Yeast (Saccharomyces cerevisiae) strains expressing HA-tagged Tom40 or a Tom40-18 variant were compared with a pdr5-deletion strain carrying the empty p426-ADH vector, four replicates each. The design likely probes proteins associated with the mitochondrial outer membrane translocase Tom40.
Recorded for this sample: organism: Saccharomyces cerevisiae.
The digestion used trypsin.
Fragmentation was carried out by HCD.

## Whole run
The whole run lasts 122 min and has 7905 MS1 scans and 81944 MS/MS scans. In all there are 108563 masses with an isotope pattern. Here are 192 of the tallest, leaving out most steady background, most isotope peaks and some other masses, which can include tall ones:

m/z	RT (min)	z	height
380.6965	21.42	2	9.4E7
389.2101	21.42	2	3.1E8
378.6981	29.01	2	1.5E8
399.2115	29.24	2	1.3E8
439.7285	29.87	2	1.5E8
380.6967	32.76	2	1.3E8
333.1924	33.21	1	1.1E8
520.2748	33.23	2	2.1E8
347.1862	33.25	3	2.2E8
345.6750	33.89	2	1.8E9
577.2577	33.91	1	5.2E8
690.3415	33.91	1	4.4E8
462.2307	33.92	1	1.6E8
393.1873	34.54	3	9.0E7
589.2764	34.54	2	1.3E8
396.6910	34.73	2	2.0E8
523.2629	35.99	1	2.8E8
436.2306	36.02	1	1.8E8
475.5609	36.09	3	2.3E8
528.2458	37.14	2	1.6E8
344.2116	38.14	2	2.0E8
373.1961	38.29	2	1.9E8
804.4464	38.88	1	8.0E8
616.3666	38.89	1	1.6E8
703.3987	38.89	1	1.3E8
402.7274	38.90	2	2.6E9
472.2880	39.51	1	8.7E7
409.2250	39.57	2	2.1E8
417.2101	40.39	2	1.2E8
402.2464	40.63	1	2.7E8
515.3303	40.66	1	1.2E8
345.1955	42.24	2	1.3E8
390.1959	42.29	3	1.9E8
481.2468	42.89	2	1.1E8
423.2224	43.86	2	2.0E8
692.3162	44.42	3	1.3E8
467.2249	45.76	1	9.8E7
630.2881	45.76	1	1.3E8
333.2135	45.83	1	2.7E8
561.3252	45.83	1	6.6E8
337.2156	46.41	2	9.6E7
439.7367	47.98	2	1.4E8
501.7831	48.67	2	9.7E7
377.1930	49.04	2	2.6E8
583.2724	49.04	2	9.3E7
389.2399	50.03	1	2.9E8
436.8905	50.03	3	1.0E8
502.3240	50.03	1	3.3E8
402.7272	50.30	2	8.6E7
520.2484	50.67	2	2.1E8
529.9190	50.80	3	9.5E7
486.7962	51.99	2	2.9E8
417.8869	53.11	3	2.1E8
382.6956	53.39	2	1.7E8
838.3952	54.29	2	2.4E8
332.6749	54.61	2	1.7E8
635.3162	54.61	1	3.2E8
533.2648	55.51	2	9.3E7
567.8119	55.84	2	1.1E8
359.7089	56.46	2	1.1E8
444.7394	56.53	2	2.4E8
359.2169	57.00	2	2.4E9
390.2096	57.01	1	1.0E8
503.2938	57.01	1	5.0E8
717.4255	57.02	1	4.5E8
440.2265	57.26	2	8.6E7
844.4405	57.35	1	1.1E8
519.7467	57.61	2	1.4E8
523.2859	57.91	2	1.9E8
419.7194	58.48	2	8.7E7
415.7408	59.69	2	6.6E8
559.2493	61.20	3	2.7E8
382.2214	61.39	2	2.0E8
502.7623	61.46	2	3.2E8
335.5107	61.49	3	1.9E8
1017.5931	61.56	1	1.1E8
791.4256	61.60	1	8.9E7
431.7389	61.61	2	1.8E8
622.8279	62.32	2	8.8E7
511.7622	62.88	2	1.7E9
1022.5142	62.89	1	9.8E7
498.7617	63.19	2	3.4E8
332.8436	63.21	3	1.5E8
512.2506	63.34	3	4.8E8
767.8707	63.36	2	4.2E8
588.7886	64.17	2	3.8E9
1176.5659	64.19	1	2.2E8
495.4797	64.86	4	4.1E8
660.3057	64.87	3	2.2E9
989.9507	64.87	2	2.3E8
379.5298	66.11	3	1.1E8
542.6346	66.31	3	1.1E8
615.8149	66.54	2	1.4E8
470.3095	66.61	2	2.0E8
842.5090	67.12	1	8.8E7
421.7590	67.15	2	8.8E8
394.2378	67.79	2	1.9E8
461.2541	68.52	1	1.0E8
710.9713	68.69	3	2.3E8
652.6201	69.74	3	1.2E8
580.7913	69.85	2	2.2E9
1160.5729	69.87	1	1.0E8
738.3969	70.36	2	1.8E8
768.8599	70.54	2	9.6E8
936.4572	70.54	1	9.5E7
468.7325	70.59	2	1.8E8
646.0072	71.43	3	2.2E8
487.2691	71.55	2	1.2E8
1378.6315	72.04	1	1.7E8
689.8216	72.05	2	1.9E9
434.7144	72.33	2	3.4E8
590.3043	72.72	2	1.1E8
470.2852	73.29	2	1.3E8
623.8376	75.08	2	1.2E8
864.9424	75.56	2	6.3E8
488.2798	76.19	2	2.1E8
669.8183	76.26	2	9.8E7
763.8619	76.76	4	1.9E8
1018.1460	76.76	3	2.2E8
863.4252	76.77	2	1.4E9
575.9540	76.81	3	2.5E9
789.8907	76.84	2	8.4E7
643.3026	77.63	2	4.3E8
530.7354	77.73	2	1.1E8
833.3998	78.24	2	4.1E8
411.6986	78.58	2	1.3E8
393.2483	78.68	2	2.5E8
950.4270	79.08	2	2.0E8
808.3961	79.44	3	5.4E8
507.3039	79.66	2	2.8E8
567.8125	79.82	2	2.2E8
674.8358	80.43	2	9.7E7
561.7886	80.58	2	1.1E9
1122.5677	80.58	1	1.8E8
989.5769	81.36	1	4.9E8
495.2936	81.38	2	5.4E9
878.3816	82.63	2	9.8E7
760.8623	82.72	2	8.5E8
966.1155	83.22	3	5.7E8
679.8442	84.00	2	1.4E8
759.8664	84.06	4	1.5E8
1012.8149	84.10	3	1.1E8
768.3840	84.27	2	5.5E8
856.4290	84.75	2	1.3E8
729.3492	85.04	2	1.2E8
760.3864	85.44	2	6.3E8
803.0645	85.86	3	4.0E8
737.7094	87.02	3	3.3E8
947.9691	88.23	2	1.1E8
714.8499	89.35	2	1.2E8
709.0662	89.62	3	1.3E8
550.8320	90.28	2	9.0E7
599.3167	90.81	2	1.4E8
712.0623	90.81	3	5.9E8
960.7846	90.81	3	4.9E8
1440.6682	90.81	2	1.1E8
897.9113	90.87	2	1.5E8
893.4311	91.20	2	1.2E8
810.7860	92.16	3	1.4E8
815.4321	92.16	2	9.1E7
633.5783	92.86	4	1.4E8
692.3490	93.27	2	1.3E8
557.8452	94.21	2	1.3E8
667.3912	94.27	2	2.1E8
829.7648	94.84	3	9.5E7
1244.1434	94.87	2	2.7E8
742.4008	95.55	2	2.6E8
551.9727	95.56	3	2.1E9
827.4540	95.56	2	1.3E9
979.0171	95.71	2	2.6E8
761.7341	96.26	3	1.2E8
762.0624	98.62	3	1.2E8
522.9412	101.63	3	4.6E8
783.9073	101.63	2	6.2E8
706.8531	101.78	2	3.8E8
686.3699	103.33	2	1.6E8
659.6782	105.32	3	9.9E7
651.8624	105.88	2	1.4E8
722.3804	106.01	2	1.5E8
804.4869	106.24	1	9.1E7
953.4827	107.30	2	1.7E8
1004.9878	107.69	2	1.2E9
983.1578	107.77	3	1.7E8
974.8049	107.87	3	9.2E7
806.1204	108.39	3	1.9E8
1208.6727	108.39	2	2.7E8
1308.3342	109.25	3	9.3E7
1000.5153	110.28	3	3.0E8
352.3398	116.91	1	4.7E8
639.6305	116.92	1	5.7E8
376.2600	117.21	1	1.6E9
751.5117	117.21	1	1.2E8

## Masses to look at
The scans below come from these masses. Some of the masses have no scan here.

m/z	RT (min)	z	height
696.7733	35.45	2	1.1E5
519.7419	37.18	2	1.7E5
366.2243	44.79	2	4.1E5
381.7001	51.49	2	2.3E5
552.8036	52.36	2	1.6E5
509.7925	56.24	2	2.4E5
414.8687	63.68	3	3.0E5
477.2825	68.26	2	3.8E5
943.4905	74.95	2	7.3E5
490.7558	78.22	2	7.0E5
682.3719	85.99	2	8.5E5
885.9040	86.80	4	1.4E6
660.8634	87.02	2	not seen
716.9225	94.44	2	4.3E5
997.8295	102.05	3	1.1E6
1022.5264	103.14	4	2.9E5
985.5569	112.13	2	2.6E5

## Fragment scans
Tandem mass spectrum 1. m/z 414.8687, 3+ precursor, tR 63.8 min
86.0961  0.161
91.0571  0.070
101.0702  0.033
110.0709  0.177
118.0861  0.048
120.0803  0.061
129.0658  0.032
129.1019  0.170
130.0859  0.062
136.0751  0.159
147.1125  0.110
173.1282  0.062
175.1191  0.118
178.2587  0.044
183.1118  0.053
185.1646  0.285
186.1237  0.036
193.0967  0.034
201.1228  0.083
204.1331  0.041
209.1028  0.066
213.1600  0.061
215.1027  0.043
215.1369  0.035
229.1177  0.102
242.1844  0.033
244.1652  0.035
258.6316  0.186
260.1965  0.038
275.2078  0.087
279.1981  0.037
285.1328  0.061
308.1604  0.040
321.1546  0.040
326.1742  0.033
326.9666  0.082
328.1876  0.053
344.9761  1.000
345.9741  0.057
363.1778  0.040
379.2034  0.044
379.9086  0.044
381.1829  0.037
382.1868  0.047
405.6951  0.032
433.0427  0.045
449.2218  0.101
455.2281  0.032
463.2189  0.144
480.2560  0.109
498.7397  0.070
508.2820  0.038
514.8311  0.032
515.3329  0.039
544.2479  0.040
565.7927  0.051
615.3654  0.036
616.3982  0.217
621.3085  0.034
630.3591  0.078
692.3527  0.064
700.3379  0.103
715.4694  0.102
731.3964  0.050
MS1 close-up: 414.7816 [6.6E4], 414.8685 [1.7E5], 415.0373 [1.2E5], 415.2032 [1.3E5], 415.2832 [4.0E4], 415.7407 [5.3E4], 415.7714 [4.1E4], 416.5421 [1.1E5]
What each peak is:
H immonium: 110.0709
y1: 118.0861
F immonium: 120.0803
Y immonium: 136.0751
y2-H2O: 229.1177
b5++: 321.1546
b3-H2O: 363.1778
b3: 381.1829
y4: 455.2281
b7++: 463.2189
b8++: 498.7397
b4: 544.2479
ID: HKDYPFHAEV (prob. 90%)

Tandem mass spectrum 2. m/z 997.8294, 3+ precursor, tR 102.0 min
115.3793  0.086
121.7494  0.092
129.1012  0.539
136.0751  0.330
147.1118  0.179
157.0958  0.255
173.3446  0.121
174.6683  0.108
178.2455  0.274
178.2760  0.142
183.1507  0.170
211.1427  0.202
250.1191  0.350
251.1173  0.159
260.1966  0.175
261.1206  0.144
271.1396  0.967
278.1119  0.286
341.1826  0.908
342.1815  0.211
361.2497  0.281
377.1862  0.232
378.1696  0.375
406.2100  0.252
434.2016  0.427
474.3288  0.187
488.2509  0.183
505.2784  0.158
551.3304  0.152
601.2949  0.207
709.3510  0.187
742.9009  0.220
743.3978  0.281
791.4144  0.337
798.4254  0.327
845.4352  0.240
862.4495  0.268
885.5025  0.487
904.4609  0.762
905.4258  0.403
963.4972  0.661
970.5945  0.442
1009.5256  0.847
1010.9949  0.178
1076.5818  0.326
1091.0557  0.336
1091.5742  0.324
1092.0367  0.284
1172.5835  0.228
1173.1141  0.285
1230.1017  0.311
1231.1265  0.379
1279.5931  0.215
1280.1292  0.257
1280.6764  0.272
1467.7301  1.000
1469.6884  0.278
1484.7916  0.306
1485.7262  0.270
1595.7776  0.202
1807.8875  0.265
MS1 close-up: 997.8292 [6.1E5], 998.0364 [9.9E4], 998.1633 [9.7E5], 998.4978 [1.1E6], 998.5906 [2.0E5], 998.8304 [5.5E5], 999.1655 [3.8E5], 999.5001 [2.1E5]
What each peak is:
a2: 129.1012
Y immonium: 136.0751
y1: 147.1118
b2: 157.0958
PL-CO internal: 183.1507
PL internal: 211.1427
NY-CO internal: 250.1191
y2: 260.1966
YP internal: 261.1206
b3: 271.1396
NY internal: 278.1119
PDK internal: 341.1826
y3: 361.2497
a4: 406.2100
b4: 434.2016
y4: 474.3288
PDKPY internal: 601.2949
y7: 791.4144
y14++: 798.4254
y8-NH3: 845.4352
y8: 862.4495
y16++: 904.4609
y9: 963.4972
y18++: 1009.5256
y10: 1076.5818
y19++: 1091.0557
b19-H2O++: 1092.0367
y20++: 1172.5835
y21++: 1230.1017
y13: 1467.7301
y16: 1807.8875
ID: GVNYVDYYPLPDKPYMITASDDLTIK (prob. 99%)

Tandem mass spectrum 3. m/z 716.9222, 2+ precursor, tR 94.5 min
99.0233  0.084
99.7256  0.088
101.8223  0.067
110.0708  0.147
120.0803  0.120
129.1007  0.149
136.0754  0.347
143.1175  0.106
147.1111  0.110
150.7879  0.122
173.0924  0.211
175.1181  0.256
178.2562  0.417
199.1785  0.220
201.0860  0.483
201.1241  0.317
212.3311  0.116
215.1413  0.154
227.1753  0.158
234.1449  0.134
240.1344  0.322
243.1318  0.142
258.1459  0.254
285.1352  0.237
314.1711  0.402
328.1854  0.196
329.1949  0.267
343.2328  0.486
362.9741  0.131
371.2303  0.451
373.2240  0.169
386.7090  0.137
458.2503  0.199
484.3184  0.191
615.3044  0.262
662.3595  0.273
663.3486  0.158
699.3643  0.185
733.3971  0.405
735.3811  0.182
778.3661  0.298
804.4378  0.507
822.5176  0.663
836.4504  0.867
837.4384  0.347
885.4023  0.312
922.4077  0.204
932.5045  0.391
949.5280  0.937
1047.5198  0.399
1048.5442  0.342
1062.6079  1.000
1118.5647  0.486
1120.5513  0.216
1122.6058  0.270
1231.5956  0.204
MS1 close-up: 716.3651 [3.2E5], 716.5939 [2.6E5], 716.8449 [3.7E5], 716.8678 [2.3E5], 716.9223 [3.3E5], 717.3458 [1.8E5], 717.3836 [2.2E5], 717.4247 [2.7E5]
What each peak is:
y1: 175.1181
b2: 201.1241
b3-H2O: 240.1344
b3: 258.1459
a4: 343.2328
b4: 371.2303
b5: 484.3184
y8: 836.4504
y9-NH3: 932.5045
y9: 949.5280
y10: 1062.6079
ID: LSGIIISTSVLSSR (prob. 90%)

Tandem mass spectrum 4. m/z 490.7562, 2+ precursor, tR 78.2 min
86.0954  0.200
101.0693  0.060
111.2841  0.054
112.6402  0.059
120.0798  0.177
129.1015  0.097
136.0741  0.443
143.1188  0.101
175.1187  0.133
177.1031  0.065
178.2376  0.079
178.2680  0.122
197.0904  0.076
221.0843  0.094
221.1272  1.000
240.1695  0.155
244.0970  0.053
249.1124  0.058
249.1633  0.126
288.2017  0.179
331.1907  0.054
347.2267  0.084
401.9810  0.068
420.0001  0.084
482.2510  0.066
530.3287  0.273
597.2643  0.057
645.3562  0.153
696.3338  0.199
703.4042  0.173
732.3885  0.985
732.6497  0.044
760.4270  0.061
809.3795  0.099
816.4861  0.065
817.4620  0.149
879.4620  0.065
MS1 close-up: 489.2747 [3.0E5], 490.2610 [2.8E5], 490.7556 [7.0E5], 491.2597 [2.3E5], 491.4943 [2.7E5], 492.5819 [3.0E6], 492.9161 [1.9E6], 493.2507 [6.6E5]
What each peak is:
L/I immonium: 86.0954
F immonium: 120.0798
y1: 175.1187
a2: 221.1272
y2: 288.2017
y4: 530.3287
y5: 645.3562
y6: 732.3885
y7: 879.4620
ID: TFSDIELR (prob. 99%)

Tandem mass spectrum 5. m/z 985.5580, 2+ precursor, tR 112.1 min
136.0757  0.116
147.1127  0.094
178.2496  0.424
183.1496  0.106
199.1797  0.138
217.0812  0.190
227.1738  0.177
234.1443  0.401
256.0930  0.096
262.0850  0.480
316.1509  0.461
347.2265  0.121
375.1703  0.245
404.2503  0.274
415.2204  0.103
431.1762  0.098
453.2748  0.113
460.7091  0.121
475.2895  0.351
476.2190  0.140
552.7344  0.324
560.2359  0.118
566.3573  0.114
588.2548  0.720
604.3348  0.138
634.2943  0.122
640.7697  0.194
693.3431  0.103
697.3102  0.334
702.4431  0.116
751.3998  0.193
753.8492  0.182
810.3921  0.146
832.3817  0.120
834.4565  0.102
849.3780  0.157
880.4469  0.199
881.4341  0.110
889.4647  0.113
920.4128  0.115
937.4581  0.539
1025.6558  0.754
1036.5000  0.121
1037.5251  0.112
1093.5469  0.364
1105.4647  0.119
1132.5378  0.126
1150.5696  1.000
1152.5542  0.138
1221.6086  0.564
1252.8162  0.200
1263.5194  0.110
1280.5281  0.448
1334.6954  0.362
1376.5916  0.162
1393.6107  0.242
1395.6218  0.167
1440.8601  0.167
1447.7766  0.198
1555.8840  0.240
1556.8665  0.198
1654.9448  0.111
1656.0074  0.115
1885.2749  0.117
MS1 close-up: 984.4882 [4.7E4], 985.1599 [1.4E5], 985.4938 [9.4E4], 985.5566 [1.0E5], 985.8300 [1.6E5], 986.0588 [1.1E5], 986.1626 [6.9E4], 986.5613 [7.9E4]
What each peak is:
y1: 147.1127
b2: 217.0812
b3: 316.1509
y3: 347.2265
b4: 415.2204
y6: 702.4431
b8: 832.3817
y9: 1025.6558
y13: 1440.8601
y14: 1555.8840
y15: 1654.9448
ID: TDVVDSTNLPILELLSLK (prob. 98%)

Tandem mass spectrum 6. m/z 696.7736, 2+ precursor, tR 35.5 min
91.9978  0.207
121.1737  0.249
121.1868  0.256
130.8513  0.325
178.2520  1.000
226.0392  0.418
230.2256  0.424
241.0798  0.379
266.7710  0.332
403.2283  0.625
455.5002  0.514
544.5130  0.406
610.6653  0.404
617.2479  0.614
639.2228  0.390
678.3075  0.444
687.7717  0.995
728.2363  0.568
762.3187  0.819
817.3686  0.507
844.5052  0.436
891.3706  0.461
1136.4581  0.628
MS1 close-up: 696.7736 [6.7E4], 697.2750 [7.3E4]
What each peak is:
b2-NH3: 241.0798
y4: 403.2283
precursor-H2O++: 687.7717
b6-H2O: 728.2363
y7: 762.3187
y8: 891.3706
ID: QEDEEDEDGQAK (prob. 90%)

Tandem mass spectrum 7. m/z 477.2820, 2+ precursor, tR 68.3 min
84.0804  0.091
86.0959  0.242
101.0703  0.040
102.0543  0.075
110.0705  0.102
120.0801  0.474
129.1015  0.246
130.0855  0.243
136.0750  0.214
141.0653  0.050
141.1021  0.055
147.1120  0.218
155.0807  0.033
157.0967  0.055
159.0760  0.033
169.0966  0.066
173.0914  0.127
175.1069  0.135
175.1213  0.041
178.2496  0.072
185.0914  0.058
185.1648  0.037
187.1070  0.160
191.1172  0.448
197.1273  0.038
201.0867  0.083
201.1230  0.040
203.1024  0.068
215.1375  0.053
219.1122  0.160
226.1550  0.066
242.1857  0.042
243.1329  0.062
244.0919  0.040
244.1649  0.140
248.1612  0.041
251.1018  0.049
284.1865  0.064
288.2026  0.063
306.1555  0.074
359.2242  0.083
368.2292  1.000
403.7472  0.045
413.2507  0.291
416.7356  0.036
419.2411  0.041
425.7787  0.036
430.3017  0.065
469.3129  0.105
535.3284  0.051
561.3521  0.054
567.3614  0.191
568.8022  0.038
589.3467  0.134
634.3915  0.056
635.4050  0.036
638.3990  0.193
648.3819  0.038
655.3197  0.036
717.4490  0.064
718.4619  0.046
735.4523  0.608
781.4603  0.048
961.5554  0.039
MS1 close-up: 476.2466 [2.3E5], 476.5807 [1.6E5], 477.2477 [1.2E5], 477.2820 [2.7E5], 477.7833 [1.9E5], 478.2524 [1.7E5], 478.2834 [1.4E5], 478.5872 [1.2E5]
What each peak is:
K-NH3 immonium: 84.0804
L/I immonium: 86.0959
H immonium: 110.0705
F immonium: 120.0801
y1-H2O: 129.1015
y1-NH3: 130.0855
AP-CO internal: 141.1021
y1: 147.1120
AP internal: 169.0966
a2: 191.1172
b2: 219.1122
y2-H2O: 242.1857
y5++: 284.1865
PAH internal: 306.1555
y7++: 368.2292
y8++: 403.7472
PAHL internal: 419.2411
y4: 430.3017
y5: 567.3614
PAHLGL internal: 589.3467
y6: 638.3990
y7: 735.4523
ID: FAPAHLGLK (prob. 99%)

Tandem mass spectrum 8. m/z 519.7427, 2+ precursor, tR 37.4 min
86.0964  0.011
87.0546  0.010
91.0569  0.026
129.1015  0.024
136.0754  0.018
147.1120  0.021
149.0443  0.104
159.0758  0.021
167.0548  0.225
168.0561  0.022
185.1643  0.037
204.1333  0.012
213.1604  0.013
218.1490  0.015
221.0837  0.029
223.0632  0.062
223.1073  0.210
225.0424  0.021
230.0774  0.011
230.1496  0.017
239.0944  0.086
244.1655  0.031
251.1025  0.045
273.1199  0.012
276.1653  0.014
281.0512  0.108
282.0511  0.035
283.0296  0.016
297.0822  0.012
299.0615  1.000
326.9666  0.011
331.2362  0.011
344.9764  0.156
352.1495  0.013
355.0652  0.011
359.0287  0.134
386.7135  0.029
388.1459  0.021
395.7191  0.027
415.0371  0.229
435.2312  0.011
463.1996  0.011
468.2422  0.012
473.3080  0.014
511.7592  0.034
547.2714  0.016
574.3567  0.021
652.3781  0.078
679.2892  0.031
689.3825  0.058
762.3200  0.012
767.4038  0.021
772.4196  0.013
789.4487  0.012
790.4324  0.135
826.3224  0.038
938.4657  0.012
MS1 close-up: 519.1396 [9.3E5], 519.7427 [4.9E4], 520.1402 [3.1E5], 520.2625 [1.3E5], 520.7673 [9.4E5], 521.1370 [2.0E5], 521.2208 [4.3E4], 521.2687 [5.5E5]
What each peak is:
L/I immonium: 86.0964
y1-H2O: 129.1015
y1: 147.1120
a2: 185.1643
y2: 204.1333
b2: 213.1604
y9++: 463.1996
y7: 679.2892
y8-CH4SO: 762.3200
y8: 826.3224
ID: LVM(ox)SGSEDGK (prob. 90%)
Probably co-isolated: TGNDPSHIAK/2 at m/z 520.26, with b2 159.0758, y2 218.1490, b3 273.1199, y3 331.2362, b4 388.1459, y6 652.3781, y7 767.4038, y9 938.4657

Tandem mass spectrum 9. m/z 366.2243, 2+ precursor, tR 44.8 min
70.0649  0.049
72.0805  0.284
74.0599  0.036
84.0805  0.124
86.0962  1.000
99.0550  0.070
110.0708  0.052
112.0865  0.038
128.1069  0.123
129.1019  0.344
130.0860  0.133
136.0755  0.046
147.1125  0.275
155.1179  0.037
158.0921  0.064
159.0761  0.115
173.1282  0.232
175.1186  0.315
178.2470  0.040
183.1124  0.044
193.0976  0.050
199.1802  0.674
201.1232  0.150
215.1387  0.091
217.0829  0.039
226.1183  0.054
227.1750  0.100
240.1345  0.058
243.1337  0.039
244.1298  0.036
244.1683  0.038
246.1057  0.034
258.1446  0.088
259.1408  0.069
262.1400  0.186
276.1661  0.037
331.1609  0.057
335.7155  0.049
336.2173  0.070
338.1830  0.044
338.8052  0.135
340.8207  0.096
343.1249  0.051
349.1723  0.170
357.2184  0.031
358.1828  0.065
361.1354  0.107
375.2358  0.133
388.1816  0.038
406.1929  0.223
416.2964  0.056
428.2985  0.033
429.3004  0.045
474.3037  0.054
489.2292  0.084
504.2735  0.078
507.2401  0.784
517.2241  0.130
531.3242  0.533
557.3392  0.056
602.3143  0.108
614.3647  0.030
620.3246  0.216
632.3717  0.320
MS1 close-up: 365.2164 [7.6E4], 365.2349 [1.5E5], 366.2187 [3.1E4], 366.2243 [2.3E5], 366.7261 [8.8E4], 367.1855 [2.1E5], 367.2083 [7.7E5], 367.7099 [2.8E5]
What each peak is:
V immonium: 72.0805
T immonium: 74.0599
R-NH3 immonium: 112.0865
y1-NH3: 158.0921
a2: 173.1282
y1: 175.1186
b2-H2O: 183.1124
b2: 201.1232
b3-H2O: 240.1345
b3: 258.1446
y2-NH3: 259.1408
y2: 276.1661
y3: 375.2358
y4: 474.3037
y5: 531.3242
y6-H2O: 614.3647
y6: 632.3717
ID: VTGVVTR (prob. 99%)

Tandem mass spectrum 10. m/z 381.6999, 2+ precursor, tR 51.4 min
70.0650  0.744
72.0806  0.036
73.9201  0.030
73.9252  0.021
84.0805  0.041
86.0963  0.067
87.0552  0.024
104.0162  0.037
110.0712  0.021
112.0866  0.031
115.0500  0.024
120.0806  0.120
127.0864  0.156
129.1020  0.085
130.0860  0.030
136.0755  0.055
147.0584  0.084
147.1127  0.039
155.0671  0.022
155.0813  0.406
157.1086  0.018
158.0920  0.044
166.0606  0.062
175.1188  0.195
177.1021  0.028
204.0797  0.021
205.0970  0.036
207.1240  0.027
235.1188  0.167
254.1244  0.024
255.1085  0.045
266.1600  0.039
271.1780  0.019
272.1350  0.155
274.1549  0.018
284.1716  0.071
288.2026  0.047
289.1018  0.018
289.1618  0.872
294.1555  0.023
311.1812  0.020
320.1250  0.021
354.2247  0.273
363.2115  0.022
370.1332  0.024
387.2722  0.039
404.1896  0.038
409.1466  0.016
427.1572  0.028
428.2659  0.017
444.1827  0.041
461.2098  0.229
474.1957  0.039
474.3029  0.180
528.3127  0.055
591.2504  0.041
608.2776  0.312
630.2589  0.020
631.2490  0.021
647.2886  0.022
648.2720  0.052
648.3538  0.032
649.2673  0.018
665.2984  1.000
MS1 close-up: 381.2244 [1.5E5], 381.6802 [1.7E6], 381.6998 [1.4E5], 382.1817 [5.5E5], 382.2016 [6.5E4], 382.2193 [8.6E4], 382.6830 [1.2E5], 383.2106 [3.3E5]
What each peak is:
V immonium: 72.0806
L/I immonium: 86.0963
a2: 87.0552
R-NH3 immonium: 112.0866
b2: 115.0500
y1-H2O: 157.1086
y1-NH3: 158.0920
y1: 175.1188
y2-NH3: 271.1780
y2: 288.2026
y3: 387.2722
y4: 474.3029
y5: 648.3538
ID: GGC[+71.0371]SVLR (prob. 90%)

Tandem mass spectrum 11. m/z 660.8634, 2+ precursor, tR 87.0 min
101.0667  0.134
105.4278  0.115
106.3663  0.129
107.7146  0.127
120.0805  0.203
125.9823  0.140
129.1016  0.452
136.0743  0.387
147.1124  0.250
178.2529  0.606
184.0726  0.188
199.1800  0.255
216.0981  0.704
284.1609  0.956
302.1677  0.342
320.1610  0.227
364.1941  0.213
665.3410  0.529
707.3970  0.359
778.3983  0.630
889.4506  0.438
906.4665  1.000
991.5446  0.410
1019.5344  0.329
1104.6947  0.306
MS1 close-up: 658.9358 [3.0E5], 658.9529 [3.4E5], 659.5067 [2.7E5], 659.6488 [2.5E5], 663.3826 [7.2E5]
What each peak is:
y1-H2O: 129.1016
y1: 147.1124
b3-H2O: 284.1609
b3: 302.1677
y6: 665.3410
y7: 778.3983
y8-NH3: 889.4506
y8: 906.4665
y9: 1019.5344
ID: STLIQIC[+71.0371]IGSSK (prob. 90%)

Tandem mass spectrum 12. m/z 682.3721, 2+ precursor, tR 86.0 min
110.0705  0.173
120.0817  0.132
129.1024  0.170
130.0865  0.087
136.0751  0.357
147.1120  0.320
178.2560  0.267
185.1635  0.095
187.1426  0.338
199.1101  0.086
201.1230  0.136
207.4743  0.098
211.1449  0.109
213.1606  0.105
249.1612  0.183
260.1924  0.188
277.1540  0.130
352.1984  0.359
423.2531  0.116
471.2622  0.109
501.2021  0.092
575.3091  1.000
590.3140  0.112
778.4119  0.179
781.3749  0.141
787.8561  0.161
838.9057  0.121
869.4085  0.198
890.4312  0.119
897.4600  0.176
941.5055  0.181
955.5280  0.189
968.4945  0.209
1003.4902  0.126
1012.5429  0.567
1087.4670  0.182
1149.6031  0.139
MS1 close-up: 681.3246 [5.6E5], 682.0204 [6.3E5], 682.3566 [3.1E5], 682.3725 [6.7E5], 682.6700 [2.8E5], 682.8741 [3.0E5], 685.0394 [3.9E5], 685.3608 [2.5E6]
What each peak is:
H immonium: 110.0705
y1-H2O: 129.1024
y1-NH3: 130.0865
Y immonium: 136.0751
y1: 147.1120
a2: 187.1426
YI-CO internal: 249.1612
y2: 260.1924
YI internal: 277.1540
b3: 352.1984
y3: 423.2531
y9++: 575.3091
b7: 778.4119
y7: 955.5280
y8: 1012.5429
y9: 1149.6031
ID: TLHGLQQYYIK (prob. 99%)

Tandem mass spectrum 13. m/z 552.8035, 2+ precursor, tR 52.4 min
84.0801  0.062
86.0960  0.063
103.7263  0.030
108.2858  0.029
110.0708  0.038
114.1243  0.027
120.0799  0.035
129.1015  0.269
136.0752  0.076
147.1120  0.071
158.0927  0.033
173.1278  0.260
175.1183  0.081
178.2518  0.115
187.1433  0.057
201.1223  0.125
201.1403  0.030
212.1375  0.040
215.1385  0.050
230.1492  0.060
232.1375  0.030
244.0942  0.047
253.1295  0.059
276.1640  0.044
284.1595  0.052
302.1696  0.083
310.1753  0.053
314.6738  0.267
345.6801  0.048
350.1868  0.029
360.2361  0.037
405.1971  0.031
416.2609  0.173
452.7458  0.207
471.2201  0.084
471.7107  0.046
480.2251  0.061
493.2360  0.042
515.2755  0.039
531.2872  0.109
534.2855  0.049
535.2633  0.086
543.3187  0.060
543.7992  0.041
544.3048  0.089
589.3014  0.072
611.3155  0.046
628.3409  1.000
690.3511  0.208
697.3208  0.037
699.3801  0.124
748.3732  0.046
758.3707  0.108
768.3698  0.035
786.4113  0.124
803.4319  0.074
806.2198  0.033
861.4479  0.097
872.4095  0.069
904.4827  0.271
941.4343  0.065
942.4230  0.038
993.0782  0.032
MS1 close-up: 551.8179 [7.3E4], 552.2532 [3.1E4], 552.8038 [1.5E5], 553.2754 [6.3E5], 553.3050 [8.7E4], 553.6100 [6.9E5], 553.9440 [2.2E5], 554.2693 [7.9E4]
What each peak is:
K-NH3 immonium: 84.0801
L/I immonium: 86.0960
y1-NH3: 158.0927
a2: 173.1278
y1: 175.1183
b2: 201.1223
y2: 232.1375
b3-H2O: 284.1595
b3: 302.1696
y6++: 345.6801
y3: 360.2361
y8++: 452.7458
precursor-H2O++: 543.7992
y5: 589.3014
y6: 690.3511
y7-NH3: 786.4113
y7: 803.4319
y8: 904.4827
ID: SITITNDKGR (prob. 99%)

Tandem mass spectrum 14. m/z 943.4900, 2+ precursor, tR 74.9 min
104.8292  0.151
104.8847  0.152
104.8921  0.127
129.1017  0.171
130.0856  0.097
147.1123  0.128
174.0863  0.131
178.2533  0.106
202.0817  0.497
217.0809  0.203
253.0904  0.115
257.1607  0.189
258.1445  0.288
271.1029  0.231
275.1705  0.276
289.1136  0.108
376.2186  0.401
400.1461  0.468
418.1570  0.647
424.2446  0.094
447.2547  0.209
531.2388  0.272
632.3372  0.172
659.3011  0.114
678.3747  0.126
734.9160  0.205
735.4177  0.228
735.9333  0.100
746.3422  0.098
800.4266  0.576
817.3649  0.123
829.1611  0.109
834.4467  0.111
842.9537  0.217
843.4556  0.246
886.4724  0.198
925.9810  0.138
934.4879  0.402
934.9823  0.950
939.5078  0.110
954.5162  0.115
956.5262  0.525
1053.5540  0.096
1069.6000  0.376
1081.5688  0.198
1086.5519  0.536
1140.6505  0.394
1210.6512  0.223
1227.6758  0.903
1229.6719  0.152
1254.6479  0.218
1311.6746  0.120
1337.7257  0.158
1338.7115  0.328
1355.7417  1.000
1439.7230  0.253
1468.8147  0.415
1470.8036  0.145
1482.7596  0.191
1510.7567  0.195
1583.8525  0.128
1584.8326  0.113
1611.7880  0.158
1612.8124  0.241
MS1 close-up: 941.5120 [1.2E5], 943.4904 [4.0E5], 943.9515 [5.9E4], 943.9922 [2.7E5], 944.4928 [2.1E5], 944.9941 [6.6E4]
What each peak is:
y1-H2O: 129.1017
y1-NH3: 130.0856
y1: 147.1123
a2: 174.0863
b2: 202.0817
SE internal: 217.0809
y2-H2O: 257.1607
y2-NH3: 258.1445
b3-H2O: 271.1029
y2: 275.1705
b3: 289.1136
y3: 376.2186
b4-H2O: 400.1461
b4: 418.1570
y4: 447.2547
b5: 531.2388
y6: 632.3372
b6: 659.3011
y13++: 678.3747
y14++: 734.9160
y14++ isotope: 735.4177
b7: 746.3422
y8: 800.4266
b8: 817.3649
y16-NH3++: 834.4467
y16++: 842.9537
y16++ isotope: 843.4556
y17++: 886.4724
precursor-H2O++: 934.4879
precursor-NH3++: 934.9823
y9-NH3: 939.5078
y9: 956.5262
y10: 1069.6000
b10: 1086.5519
y11: 1140.6505
y12-NH3: 1210.6512
y12: 1227.6758
b12: 1254.6479
b13: 1311.6746
y13-H2O: 1337.7257
y13-NH3: 1338.7115
y13: 1355.7417
b14: 1439.7230
y14: 1468.8147
a15: 1482.7596
b15: 1510.7567
b16: 1611.7880
ID: NSSEIQSAIRPAGQATQK (prob. 99%)

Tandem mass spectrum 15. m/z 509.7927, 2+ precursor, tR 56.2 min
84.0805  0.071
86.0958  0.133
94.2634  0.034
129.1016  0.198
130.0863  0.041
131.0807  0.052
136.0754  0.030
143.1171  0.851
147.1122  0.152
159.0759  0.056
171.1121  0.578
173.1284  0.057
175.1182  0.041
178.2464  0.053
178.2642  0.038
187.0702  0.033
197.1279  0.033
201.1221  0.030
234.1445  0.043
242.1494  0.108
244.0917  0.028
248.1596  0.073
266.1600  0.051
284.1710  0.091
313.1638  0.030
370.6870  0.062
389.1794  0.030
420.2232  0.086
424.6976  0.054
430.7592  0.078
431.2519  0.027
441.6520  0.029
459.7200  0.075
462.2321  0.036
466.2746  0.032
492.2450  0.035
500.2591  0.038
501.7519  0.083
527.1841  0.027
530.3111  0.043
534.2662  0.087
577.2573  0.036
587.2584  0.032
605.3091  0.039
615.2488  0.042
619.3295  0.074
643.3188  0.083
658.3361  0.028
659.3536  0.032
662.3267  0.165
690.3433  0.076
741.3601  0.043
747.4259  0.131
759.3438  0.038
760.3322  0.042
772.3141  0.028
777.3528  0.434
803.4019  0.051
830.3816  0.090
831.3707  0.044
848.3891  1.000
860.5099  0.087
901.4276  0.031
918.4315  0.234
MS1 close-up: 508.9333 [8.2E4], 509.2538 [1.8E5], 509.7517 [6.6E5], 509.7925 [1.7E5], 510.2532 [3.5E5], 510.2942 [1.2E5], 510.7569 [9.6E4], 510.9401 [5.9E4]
What each peak is:
K-NH3 immonium: 84.0805
L/I immonium: 86.0958
y1-H2O: 129.1016
y1-NH3: 130.0863
a2: 131.0807
y1: 147.1122
b2: 159.0759
y2: 248.1596
y7++: 430.7592
y8++: 466.2746
y5: 619.3295
b6: 658.3361
y6: 747.4259
y7: 860.5099
ID: SALKEEITK (prob. 90%)

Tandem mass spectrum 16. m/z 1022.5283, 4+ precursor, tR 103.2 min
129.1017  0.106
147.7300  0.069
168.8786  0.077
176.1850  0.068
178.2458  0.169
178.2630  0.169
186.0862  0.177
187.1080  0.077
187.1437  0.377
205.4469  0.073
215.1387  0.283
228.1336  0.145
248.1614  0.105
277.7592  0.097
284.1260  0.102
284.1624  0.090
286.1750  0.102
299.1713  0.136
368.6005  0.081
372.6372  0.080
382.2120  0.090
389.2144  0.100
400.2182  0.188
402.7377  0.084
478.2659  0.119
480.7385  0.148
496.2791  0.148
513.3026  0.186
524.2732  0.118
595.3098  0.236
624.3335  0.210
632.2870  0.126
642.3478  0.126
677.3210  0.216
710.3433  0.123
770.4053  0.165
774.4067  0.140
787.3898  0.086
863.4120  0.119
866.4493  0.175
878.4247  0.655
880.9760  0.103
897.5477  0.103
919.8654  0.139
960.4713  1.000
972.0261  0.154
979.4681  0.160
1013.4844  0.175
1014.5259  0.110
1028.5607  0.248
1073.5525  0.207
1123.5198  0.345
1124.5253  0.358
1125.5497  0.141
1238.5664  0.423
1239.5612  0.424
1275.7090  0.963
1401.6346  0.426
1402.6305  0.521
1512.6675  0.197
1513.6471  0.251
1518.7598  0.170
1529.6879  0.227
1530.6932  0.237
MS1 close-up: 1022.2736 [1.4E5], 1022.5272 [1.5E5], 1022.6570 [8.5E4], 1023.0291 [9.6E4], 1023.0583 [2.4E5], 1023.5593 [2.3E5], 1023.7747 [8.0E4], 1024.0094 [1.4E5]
What each peak is:
y10++: 480.7385
y7: 677.3210
y9: 863.4120
b16-H2O++: 880.9760
y10: 960.4713
y11: 1073.5525
b11-NH3: 1275.7090
ID: KYDVNIIVHIPGTVQTYIINSDGEQSQLPSVAEASSGR picked at isotope +1 (prob. 45%); alternatively KYDVN(deam)IIVHIPGTVQTYIINSDGEQSQLPSVAEASSGR (prob. 10%)

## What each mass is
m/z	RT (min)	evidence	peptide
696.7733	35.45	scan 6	QEDEEDEDGQAK
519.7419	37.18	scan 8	LVM(ox)SGSEDGK
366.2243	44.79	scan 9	VTGVVTR
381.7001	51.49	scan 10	GGC[+71.0371]SVLR
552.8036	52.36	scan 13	SITITNDKGR
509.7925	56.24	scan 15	SALKEEITK
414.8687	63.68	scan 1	HKDYPFHAEV
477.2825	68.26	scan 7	FAPAHLGLK
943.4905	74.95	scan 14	NSSEIQSAIRPAGQATQK
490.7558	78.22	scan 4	TFSDIELR
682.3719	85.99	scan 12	TLHGLQQYYIK
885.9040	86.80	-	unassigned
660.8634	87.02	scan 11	STLIQIC[+71.0371]IGSSK
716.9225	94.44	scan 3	LSGIIISTSVLSSR
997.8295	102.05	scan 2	GVNYVDYYPLPDKPYMITASDDLTIK
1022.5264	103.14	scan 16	KYDVNIIVHIPGTVQTYIINSDGEQSQLPSVAEASSGR picked at isotope +1 (only a guess)
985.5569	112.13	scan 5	TDVVDSTNLPILELLSLK